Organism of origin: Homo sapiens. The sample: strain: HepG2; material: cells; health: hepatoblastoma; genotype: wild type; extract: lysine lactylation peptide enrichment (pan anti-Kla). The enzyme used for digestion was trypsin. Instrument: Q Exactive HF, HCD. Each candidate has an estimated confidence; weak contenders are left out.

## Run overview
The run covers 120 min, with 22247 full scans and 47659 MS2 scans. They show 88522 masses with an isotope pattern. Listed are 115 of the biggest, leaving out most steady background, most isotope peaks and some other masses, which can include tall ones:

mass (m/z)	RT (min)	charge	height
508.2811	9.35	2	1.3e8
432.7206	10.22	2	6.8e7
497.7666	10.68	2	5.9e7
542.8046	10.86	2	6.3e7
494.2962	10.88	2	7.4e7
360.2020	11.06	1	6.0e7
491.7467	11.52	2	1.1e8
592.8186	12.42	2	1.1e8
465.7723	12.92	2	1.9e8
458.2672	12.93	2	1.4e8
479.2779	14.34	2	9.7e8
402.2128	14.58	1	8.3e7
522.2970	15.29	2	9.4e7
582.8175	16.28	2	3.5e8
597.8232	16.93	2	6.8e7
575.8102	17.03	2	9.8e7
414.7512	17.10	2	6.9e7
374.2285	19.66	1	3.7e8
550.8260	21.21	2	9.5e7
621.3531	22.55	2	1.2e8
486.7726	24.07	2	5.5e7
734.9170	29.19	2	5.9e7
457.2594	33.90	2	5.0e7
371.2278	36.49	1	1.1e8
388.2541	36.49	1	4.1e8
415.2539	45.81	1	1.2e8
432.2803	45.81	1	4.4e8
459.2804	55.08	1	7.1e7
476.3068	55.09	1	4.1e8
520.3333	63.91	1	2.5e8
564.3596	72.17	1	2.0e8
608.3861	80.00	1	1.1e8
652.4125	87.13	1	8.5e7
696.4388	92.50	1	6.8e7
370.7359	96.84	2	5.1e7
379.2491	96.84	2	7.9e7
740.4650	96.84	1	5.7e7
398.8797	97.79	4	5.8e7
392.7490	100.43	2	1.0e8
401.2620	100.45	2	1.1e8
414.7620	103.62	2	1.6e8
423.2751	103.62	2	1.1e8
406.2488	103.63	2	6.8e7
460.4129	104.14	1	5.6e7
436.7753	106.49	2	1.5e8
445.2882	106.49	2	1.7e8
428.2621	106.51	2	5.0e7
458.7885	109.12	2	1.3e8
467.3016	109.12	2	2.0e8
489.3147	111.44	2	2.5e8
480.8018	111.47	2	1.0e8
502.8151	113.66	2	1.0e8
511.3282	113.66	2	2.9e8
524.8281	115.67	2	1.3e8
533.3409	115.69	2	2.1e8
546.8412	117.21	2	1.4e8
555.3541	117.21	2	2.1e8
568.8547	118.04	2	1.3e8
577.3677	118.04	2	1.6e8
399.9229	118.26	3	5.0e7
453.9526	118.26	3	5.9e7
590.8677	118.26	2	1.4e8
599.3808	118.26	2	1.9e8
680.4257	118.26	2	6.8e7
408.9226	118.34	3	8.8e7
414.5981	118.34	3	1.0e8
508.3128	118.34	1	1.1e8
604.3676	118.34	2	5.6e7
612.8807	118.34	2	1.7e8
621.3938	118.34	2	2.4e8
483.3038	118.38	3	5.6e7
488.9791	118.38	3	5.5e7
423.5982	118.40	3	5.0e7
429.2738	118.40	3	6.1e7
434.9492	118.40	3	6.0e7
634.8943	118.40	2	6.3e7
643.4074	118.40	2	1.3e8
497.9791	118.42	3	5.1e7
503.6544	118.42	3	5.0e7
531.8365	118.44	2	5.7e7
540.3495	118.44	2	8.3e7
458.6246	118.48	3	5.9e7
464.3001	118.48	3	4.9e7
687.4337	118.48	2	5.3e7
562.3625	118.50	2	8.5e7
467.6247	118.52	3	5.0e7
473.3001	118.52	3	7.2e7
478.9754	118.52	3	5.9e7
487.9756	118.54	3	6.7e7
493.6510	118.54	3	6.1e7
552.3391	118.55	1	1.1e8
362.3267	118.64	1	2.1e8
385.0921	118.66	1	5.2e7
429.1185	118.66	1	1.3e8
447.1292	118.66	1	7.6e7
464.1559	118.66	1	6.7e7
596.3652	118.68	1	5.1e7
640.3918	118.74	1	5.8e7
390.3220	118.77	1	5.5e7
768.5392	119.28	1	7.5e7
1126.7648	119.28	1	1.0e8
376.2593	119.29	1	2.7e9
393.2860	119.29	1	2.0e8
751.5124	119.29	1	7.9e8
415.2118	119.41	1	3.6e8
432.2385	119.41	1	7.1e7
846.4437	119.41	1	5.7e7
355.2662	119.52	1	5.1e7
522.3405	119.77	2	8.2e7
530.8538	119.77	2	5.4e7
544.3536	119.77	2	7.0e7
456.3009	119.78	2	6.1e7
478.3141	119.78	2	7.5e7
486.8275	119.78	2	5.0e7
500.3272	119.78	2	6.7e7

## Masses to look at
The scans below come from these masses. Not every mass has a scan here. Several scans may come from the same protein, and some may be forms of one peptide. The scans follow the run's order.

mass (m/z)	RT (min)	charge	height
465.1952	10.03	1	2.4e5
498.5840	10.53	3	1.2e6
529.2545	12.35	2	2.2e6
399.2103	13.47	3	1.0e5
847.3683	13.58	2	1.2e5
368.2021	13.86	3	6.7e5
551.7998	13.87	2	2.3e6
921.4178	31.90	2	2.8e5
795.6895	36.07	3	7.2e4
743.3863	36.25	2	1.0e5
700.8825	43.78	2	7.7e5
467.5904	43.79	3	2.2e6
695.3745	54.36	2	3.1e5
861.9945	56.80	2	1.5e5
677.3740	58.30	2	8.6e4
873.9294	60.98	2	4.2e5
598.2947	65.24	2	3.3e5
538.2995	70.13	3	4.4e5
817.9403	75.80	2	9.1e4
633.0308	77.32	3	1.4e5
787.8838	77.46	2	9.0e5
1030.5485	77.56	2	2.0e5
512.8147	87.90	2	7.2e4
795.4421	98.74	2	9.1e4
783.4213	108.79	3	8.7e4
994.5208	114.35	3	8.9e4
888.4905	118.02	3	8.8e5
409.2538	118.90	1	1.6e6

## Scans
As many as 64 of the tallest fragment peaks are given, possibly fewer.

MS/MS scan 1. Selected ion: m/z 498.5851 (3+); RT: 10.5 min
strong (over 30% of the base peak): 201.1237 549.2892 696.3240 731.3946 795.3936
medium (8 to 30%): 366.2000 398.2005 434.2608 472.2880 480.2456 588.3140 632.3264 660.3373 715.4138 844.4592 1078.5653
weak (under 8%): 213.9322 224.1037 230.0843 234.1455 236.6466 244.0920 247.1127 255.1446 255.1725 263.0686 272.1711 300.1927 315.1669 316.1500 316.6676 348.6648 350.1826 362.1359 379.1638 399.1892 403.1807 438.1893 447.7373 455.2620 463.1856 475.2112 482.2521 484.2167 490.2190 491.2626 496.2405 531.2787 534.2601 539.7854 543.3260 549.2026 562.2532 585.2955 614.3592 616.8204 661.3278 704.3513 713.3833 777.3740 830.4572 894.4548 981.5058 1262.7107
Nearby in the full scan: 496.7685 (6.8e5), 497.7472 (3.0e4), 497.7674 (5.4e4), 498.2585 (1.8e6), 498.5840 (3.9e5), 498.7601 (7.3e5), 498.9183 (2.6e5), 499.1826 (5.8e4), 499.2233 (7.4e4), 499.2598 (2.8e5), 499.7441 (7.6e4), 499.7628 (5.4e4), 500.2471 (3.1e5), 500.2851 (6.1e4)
Ranking:
* SSSGPPHETAAPK[Lactyl]R (fair, 75%)
* other (speculative, 25%)
Peak annotations:
- y10²⁺, 588.3140
- y12²⁺, 660.3373
- y3, 472.2880
- y6, 715.4138
- y9, 1078.5653
- y7, 844.4592
- y4, 543.3260
- y8²⁺, 491.2626
- y8, 981.5058
- y11²⁺, 616.8204
- y5, 614.3592
- y9²⁺, 539.7854
- y9-NH3²⁺, 531.2787
- y3²⁺, 236.6466
- y4²⁺, 272.1711
- y3-NH3, 455.2620
- b3-H2O, 244.0920
- y8-H2O²⁺, 482.2521

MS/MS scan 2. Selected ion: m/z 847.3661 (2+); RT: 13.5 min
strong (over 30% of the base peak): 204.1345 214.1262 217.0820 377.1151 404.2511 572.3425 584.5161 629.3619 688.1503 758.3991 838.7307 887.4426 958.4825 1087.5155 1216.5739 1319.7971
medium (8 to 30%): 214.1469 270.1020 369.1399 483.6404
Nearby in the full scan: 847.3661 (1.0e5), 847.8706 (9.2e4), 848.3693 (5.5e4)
Ranking:
* SEC[Carbamidomethyl]TEEAEEGPAK[Lactyl]GK (good, 90%)
Peak annotations:
- y6, 629.3619
- y2, 204.1345
- y9, 958.4825
- y10, 1087.5155
- y8, 887.4426
- y7, 758.3991
- b2, 217.0820
- y5, 572.3425
- y3, 404.2511
- y11, 1216.5739
- b3, 377.1151

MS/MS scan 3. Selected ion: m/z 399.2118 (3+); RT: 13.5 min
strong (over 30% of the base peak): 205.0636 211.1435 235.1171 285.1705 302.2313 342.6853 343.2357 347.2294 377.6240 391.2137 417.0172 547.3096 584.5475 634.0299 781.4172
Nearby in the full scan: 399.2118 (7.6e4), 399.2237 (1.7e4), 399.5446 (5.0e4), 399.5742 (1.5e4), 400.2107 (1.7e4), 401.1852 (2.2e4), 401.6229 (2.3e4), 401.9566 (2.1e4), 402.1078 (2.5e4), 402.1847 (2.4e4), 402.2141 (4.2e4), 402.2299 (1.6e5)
Ranking:
* GM[Oxidation]PLPHAEK[Lactyl]K (good, 85%)
* GM[Oxidation]PLPHAEKK[Lactyl] (speculative, 5%)
Positional isomers that this scan does not fully resolve.
Peak annotations for the first candidate:
- y6, 781.4172
- y4, 547.3096
- y6²⁺, 391.2137
- y5²⁺, 342.6853
- y2, 347.2294
- internal-PH, 235.1171
- b2, 205.0636
- internal-PL, 211.1435

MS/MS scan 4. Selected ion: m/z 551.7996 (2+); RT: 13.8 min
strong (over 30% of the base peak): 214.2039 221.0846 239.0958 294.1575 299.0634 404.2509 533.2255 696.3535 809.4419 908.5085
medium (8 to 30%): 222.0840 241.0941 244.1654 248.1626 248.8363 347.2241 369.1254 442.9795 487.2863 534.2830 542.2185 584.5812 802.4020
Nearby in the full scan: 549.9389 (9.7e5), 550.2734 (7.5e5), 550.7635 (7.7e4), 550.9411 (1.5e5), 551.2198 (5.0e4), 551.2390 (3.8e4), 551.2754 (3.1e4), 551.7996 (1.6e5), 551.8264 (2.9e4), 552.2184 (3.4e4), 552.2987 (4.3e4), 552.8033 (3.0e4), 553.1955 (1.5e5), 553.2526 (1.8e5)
Ranking:
* GHVIYEGK[Lactyl]K (fair, 75%)
* GHVIYEGKK[Lactyl] (speculative, 10%)
Positional isomers that this scan does not fully resolve.
Peak annotations for the first candidate:
- b3, 294.1575
- y6, 809.4419
- y5, 696.3535
- y7, 908.5085
- y3, 404.2509
- y2, 347.2241

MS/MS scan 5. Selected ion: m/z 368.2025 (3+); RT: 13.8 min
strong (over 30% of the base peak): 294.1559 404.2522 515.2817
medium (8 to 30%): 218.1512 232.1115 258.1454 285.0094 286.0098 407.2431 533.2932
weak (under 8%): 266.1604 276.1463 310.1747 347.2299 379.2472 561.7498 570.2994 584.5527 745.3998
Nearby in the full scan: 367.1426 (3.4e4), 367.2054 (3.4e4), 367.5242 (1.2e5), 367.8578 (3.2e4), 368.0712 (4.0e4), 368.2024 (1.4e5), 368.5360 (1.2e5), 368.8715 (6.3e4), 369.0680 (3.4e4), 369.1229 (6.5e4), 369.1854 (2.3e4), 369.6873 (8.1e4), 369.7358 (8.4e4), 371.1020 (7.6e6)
Ranking:
* GHVIYEGK[Lactyl]K (fair, 80%)
* GHVIYEGKK[Lactyl] (speculative, 10%)
Positional isomers that this scan does not fully resolve.
Peak annotations for the first candidate:
- b3, 294.1559
- y4-H2O, 515.2817
- y3, 404.2522
- b4, 407.2431
- y4, 533.2932
- y4-H2O²⁺, 258.1454
- y2, 347.2299
- a3, 266.1604
- b5, 570.2994
- a4, 379.2472
- b3-H2O, 276.1463

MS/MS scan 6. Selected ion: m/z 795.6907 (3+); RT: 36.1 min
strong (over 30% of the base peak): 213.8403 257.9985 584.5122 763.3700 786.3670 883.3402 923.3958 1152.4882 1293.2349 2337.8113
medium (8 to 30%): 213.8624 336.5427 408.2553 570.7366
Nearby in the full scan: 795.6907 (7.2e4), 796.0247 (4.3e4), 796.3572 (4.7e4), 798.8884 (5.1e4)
Ranking:
* GHVLSYEGGM[Oxidation]SVTQC[Carbamidomethyl]SK[Lactyl]EDGR (tentative, 40%)
* other (tentative, 60%)
Peak annotations:
- y9, 1152.4882
- y7, 923.3958
- b7, 786.3670
- y6, 763.3700

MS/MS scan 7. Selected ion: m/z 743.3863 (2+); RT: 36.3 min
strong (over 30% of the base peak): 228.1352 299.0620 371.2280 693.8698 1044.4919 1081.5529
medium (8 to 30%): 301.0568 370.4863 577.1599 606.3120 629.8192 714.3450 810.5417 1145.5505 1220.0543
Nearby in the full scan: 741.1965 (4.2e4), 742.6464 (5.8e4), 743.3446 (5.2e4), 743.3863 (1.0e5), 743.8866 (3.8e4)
Ranking:
* GAVLTTTQYGK[Lactyl]M[Oxidation]K (speculative, 25%)
* other (fair, 75%)
Peak annotations:
- b3, 228.1352
- y8, 1044.4919
- y9-CH4SO, 1081.5529
- y9, 1145.5505
- y10²⁺, 629.8192
- y5, 714.3450

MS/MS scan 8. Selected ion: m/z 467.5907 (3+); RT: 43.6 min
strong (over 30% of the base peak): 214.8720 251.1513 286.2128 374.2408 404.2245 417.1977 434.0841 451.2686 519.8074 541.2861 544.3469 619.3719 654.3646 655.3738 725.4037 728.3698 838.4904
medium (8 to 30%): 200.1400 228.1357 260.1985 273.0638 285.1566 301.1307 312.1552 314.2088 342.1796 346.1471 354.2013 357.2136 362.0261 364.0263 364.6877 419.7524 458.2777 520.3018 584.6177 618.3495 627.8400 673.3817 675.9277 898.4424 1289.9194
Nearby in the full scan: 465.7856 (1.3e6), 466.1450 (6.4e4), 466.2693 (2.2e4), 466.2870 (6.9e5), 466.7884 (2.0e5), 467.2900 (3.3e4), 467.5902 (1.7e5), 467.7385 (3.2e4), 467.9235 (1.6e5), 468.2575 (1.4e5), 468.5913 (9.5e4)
Ranking:
* K[Lactyl]LHYNEGLNIK (good, 90%)
Peak annotations:
- b3, 451.2686
- a2, 286.2128
- y5, 544.3469
- y3, 374.2408
- y6-H2O, 655.3738
- b5, 728.3698
- y2, 260.1985
- y3-NH3, 357.2136
- internal-GLN, 285.1566
- b2, 314.2088
- y6, 673.3817
- b10²⁺, 627.8400
- b5²⁺, 364.6877

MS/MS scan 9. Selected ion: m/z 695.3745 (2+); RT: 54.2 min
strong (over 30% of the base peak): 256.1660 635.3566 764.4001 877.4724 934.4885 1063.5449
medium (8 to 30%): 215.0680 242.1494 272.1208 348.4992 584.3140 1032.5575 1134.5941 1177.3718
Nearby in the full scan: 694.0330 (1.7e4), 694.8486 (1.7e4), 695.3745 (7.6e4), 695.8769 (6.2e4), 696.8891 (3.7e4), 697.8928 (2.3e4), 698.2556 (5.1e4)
Ranking:
* LAAAEGLEPK[Lactyl]YR (good, 90%)
Peak annotations:
- y4, 635.3566
- y7, 934.4885
- y8, 1063.5449
- b3, 256.1660
- y6, 877.4724
- y5, 764.4001
- y9, 1134.5941

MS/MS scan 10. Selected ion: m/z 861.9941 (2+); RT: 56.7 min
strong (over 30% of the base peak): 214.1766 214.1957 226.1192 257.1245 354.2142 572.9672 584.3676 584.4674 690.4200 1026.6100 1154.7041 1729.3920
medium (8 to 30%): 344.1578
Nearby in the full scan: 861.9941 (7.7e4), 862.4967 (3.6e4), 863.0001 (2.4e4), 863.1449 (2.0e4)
Ranking:
* ANASPQKPLDLK[Lactyl]QLK (speculative, 35%)
* other (fair, 65%)
Peak annotations:
- y11²⁺, 690.4200
- internal-PQ, 226.1192
- y8, 1026.6100
- b3, 257.1245
- internal-PQK, 354.2142
- y9, 1154.7041
- b4, 344.1578

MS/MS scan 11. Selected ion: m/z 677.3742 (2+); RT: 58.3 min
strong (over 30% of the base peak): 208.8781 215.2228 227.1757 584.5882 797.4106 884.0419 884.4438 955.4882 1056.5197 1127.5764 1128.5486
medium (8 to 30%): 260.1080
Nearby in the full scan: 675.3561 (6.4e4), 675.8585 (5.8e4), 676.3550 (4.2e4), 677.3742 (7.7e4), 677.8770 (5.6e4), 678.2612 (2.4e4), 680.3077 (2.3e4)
Ranking:
* LLATASFTK[Lactyl]SSR (speculative, 35%)
* other (fair, 65%)
Peak annotations:
- y7, 884.4438
- y10, 1127.5764
- b2, 227.1757
- y9, 1056.5197
- y8, 955.4882
- y6, 797.4106

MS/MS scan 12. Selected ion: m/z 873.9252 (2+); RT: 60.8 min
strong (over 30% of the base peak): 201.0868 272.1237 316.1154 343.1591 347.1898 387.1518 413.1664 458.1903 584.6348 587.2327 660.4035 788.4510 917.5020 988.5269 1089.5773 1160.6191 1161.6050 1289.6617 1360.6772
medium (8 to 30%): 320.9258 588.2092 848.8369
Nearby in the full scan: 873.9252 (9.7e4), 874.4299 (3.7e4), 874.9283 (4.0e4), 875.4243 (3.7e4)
Ranking:
* DAEAAEATAEGALK[Lactyl]AEK (good, 90%)
Peak annotations:
- b3, 316.1154
- y10, 1089.5773
- b4, 387.1518
- y7, 788.4510
- y8, 917.5020
- y9, 988.5269
- y11, 1160.6191
- y12, 1289.6617
- b5, 458.1903
- y3, 347.1898
- internal-AEA, 272.1237
- y5, 660.4035
- internal-AE, 201.0868
- y13, 1360.6772
- b6, 587.2327
- internal-AEAA, 343.1591

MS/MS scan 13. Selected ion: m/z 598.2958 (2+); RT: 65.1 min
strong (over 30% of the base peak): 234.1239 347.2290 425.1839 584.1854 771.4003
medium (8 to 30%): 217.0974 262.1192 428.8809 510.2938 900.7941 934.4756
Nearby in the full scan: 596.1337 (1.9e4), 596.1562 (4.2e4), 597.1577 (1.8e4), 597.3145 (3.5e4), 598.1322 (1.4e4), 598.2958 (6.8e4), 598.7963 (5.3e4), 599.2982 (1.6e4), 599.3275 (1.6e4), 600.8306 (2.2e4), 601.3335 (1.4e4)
Ranking:
* NFYFNYK[Lactyl]K (fair, 80%)
* NFYFNYKK[Lactyl] (speculative, 5%)
Positional isomers that this scan does not fully resolve.
Peak annotations for the first candidate:
- a2, 234.1239
- b3, 425.1839
- y2, 347.2290
- y5, 771.4003
- b2, 262.1192
- y6, 934.4756
- y3, 510.2938

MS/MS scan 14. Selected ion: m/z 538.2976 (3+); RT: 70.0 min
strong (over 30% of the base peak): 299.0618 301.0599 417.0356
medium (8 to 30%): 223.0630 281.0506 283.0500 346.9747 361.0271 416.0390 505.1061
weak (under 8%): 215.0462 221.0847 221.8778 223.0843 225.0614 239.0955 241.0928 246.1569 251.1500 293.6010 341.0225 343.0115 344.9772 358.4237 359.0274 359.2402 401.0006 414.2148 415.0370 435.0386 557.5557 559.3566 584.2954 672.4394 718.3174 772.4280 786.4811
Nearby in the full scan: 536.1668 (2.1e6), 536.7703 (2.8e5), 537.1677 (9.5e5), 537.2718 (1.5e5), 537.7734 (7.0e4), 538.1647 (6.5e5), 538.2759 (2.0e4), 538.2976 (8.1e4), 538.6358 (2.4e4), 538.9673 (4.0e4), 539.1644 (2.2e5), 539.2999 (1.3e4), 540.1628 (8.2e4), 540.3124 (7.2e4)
Ranking:
* LHYNEGLNIK[Lactyl]LAR (tentative, 40%)
* other (tentative, 60%)
Peak annotations:
- y4, 559.3566
- y5, 672.4394
- b2, 251.1500
- y6, 786.4811
- b3, 414.2148
- y2, 246.1569
- y3, 359.2402

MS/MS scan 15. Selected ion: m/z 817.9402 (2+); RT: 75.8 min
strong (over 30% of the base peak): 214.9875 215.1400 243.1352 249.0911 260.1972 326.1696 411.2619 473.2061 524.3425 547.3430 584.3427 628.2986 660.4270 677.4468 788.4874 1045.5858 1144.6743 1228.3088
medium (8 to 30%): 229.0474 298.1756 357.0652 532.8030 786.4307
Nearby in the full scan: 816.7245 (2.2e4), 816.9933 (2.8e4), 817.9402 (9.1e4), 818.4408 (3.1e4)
Ranking:
* EITM[Oxidation]VEQQISK[Lactyl]LK (fair, 75%)
* other (speculative, 25%)
Peak annotations:
- y8, 1045.5858
- y4, 547.3430
- internal-TM[Oxidation], 249.0911
- y9, 1144.6743
- y2, 260.1972
- b4-H2O, 473.2061
- y6, 788.4874
- y5, 660.4270
- b3-H2O, 326.1696
- a2, 215.1400
- b2, 243.1352

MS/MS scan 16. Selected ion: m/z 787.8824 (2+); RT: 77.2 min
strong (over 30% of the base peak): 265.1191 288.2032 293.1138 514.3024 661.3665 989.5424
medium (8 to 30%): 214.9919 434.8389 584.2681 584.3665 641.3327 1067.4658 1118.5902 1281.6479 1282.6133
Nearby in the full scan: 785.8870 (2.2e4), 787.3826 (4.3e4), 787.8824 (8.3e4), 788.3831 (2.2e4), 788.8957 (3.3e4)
Ranking:
* EYYEK[Lactyl]QFPEIR picked at isotope +1 (good, 90%)
Peak annotations:
- a2, 265.1191
- y4, 514.3024
- b2, 293.1138
- y5, 661.3665
- y7, 989.5424
- y2, 288.2032
- y9, 1281.6479
- y8, 1118.5902
- y9²⁺, 641.3327

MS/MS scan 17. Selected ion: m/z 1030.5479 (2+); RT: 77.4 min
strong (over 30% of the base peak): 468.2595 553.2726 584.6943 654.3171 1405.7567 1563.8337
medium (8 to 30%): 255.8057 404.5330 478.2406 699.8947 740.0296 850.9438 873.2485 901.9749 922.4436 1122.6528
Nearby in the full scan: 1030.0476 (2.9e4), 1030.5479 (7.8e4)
Ranking:
* GSITHGTPADVLYK[Lactyl]GTITR picked at isotope +1 (tentative, 40%)
* other (tentative, 60%)
Peak annotations:
- y12, 1405.7567
- y14, 1563.8337
- b7, 654.3171
- b6, 553.2726
- b5-H2O, 478.2406
- y9, 1122.6528
- y15²⁺, 850.9438

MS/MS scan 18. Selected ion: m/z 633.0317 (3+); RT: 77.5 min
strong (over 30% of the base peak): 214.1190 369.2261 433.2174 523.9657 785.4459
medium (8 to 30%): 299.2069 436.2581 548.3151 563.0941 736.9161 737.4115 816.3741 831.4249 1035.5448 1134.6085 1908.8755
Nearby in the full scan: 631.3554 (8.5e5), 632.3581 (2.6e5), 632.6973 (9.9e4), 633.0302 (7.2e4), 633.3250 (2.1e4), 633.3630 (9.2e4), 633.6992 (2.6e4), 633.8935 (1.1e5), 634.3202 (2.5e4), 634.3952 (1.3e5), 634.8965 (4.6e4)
Ranking:
* AAAIPPIQVTK[Lactyl]VHEPPR picked at isotope +1 (tentative, 40%)
* other (tentative, 60%)
Peak annotations:
- y13²⁺, 785.4459
- b3, 214.1190
- y3, 369.2261
- y12²⁺ 13C, 737.4115
- y12²⁺, 736.9161
- y8, 1035.5448
- internal-PPIQ, 436.2581
- y9, 1134.6085

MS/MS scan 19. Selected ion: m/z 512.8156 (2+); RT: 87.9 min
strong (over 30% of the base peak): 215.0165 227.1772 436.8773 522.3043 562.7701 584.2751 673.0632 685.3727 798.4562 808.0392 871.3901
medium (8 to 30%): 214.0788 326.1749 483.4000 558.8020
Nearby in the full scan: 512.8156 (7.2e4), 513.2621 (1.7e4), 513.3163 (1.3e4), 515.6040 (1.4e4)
Ranking:
* LILYFK[Lactyl]R (good, 90%)
Peak annotations:
- y5, 798.4562
- y4, 685.3727
- b2, 227.1772
- y3, 522.3043

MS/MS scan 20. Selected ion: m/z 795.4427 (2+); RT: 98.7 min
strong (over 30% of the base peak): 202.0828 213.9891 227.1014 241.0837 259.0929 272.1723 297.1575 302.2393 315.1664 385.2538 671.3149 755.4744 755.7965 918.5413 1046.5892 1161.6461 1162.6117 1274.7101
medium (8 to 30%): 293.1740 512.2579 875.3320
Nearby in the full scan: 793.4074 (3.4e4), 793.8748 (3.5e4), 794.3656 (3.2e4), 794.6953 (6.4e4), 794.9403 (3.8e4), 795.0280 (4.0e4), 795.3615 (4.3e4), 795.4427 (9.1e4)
Ranking:
* NSILDQYGK[Lactyl]ILPR picked at isotope +1 (good, 90%)
Peak annotations:
- b3, 315.1664
- y2, 272.1723
- b3-H2O, 297.1575
- y8, 1046.5892
- y6, 755.4744
- y7, 918.5413
- b2, 202.0828
- y10, 1274.7101
- y3, 385.2538

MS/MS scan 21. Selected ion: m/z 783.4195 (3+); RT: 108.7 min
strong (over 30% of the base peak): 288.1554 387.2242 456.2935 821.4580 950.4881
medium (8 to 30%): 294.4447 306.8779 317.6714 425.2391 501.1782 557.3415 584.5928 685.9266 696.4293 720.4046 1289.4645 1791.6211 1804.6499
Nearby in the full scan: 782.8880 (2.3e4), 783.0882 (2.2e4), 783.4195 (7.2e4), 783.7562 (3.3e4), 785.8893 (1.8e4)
Ranking:
* SK[Lactyl]VPVLDEGLTSVETYTPAIR picked at isotope +1 (tentative, 40%)
* other (tentative, 60%)
Peak annotations:
- b2, 288.1554
- b3, 387.2242
- y8, 950.4881
- y4, 456.2935
- y7, 821.4580
- y6, 720.4046
- y5, 557.3415
- internal-PVLD, 425.2391
- b6, 696.4293

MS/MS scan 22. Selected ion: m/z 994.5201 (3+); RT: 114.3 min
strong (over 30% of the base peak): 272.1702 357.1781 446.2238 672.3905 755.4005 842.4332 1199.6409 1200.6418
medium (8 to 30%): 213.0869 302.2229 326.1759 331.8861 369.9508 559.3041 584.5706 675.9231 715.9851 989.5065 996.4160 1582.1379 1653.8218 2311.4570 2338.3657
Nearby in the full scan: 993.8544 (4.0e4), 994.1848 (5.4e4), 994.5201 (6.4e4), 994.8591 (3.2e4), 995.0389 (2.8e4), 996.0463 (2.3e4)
Ranking:
* SSK[Lactyl]AILLPDLSEPNNEPLFSPASEVPR picked at isotope +2 (tentative, 40%)
* other (tentative, 60%)
Peak annotations:
- y11 13C, 1200.6418
- y11, 1199.6409
- b4, 446.2238
- y7, 755.4005
- y2, 272.1702
- b6, 672.3905
- y8, 842.4332
- b3-H2O, 357.1781
- y15, 1653.8218
- y9, 989.5065
- b5, 559.3041
- internal-PD, 213.0869

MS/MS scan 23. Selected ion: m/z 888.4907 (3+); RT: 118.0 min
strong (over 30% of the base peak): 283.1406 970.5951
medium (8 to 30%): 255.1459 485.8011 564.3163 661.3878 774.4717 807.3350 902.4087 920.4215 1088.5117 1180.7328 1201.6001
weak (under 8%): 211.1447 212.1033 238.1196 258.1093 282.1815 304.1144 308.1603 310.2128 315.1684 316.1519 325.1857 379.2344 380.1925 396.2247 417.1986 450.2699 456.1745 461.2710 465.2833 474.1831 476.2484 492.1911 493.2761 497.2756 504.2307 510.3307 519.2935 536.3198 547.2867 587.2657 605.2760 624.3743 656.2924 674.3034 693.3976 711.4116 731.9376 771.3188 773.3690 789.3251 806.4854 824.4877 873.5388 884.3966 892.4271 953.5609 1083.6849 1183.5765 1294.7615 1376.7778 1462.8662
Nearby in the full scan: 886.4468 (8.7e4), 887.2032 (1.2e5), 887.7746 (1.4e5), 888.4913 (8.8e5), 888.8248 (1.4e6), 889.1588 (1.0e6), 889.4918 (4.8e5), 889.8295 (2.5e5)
Ranking:
* TSSTDLSDIPALPANPIPVIK[Lactyl]NSIK (good, 90%)
Peak annotations:
- y8, 970.5951
- internal-PAN, 283.1406
- y10, 1180.7328
- y8²⁺, 485.8011
- y6, 774.4717
- b9, 920.4215
- internal-PALPAN, 564.3163
- y5, 661.3878
- b12, 1201.6001
- b8, 807.3350
- b9-H2O, 902.4087
- b11, 1088.5117
- internal-PANP, 380.1925
- internal-IPA, 282.1815
- internal-PANPI, 493.2761
- y13, 1462.8662
- y4, 461.2710
- b6, 605.2760
- b8-H2O, 789.3251
- internal-PVIK[Lactyl], 510.3307
- internal-NPI, 325.1857
- y13²⁺, 731.9376
- b6-H2O, 587.2657
- y11, 1294.7615
- internal-IP, 211.1447
- b5, 492.1911
- internal-PVIK[Lactyl]N, 624.3743
- y8-NH3, 953.5609
- internal-PALPA, 450.2699
- y9, 1083.6849
- y7, 873.5388
- internal-STD, 304.1144
- b5-H2O, 474.1831
- b12-H2O, 1183.5765
- internal-LPAN, 396.2247
- internal-STDL, 417.1986
- internal-DLS, 316.1519
- internal-IPV, 310.2128
- b3-H2O, 258.1093
- internal-NP, 212.1033
- internal-PALP, 379.2344
- internal-K[Lactyl]N, 315.1684
- a9, 892.4271
- b7-H2O, 674.3034

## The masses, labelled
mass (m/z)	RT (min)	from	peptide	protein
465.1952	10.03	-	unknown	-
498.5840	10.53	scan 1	SSSGPPHETAAPK[Lactyl]R (uncertain)	NCOR2, if the peptide is right
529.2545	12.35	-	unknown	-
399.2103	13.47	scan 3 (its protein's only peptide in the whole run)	GM[Oxidation]PLPHAEK[Lactyl]K (site uncertain)	SPTY2D1 (rests on one peptide)
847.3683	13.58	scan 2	SEC[Carbamidomethyl]TEEAEEGPAK[Lactyl]GK	NCOR2
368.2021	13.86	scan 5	GHVIYEGK[Lactyl]K (site uncertain)	NCOR2
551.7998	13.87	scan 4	GHVIYEGK[Lactyl]K (site uncertain)	NCOR2
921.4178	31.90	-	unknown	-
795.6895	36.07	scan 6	GHVLSYEGGM[Oxidation]SVTQC[Carbamidomethyl]SK[Lactyl]EDGR (only a guess)	NCOR2, if the peptide is right
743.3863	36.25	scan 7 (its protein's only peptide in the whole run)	GAVLTTTQYGK[Lactyl]M[Oxidation]K (only a guess)	NUFIP1, if the peptide is right (rests on one peptide)
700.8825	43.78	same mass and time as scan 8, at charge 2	K[Lactyl]LHYNEGLNIK	PPP1R2B (or a close relative)
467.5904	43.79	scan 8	K[Lactyl]LHYNEGLNIK	PPP1R2B (or a close relative)
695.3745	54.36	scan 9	LAAAEGLEPK[Lactyl]YR	PPP1R2B (or a close relative)
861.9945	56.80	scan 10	ANASPQKPLDLK[Lactyl]QLK (only a guess)	NCOR2, if the peptide is right
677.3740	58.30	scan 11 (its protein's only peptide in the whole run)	LLATASFTK[Lactyl]SSR (only a guess)	AHCTF1, if the peptide is right (rests on one peptide)
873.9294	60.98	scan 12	DAEAAEATAEGALK[Lactyl]AEK	NCOR2
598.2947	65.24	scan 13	NFYFNYK[Lactyl]K (site uncertain)	NCOR2
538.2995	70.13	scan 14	LHYNEGLNIK[Lactyl]LAR (only a guess)	PPP1R2B (or a close relative), if the peptide is right
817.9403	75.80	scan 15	EITM[Oxidation]VEQQISK[Lactyl]LK (uncertain)	NCOR2, if the peptide is right
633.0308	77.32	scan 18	AAAIPPIQVTK[Lactyl]VHEPPR picked at isotope +1 (only a guess)	NCOR2, if the peptide is right
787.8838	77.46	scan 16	EYYEK[Lactyl]QFPEIR picked at isotope +1	NCOR2 (or a close relative)
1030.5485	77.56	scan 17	GSITHGTPADVLYK[Lactyl]GTITR picked at isotope +1 (only a guess)	NCOR2, if the peptide is right
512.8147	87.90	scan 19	LILYFK[Lactyl]R	NCOR2
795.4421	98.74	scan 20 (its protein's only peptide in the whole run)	NSILDQYGK[Lactyl]ILPR picked at isotope +1	AHCTF1 (rests on one peptide)
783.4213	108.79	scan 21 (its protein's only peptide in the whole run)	SK[Lactyl]VPVLDEGLTSVETYTPAIR picked at isotope +1 (only a guess)	AHCTF1, if the peptide is right (rests on one peptide)
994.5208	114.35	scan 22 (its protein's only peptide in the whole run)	SSK[Lactyl]AILLPDLSEPNNEPLFSPASEVPR picked at isotope +2 (only a guess)	AHCTF1, if the peptide is right (rests on one peptide)
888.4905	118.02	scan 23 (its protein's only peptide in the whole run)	TSSTDLSDIPALPANPIPVIK[Lactyl]NSIK	PAPOLA (rests on one peptide)
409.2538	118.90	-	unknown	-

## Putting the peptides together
- Scans 2, 4, 5, 12, 13, 16 and 19: 6 peptides of Nuclear receptor corepressor 2 (NCOR2, Q9Y618). These scans cover residues 280-286, 331-341, 651-658, 864-895 and 1266-1274 of its 2514 residues. 1 of the peptides could also come from a close relative. Scans 1, 6, 10, 15, 17 and 18 may belong here too.
- Scans 8 and 9: 2 peptides of Protein phosphatase inhibitor 2 family member B (PPP1R2B, Q6NXS1). These scans cover residues 104-115 and 145-155 of its 205 residues. Each could also come from a close relative. Scan 14 may belong here too.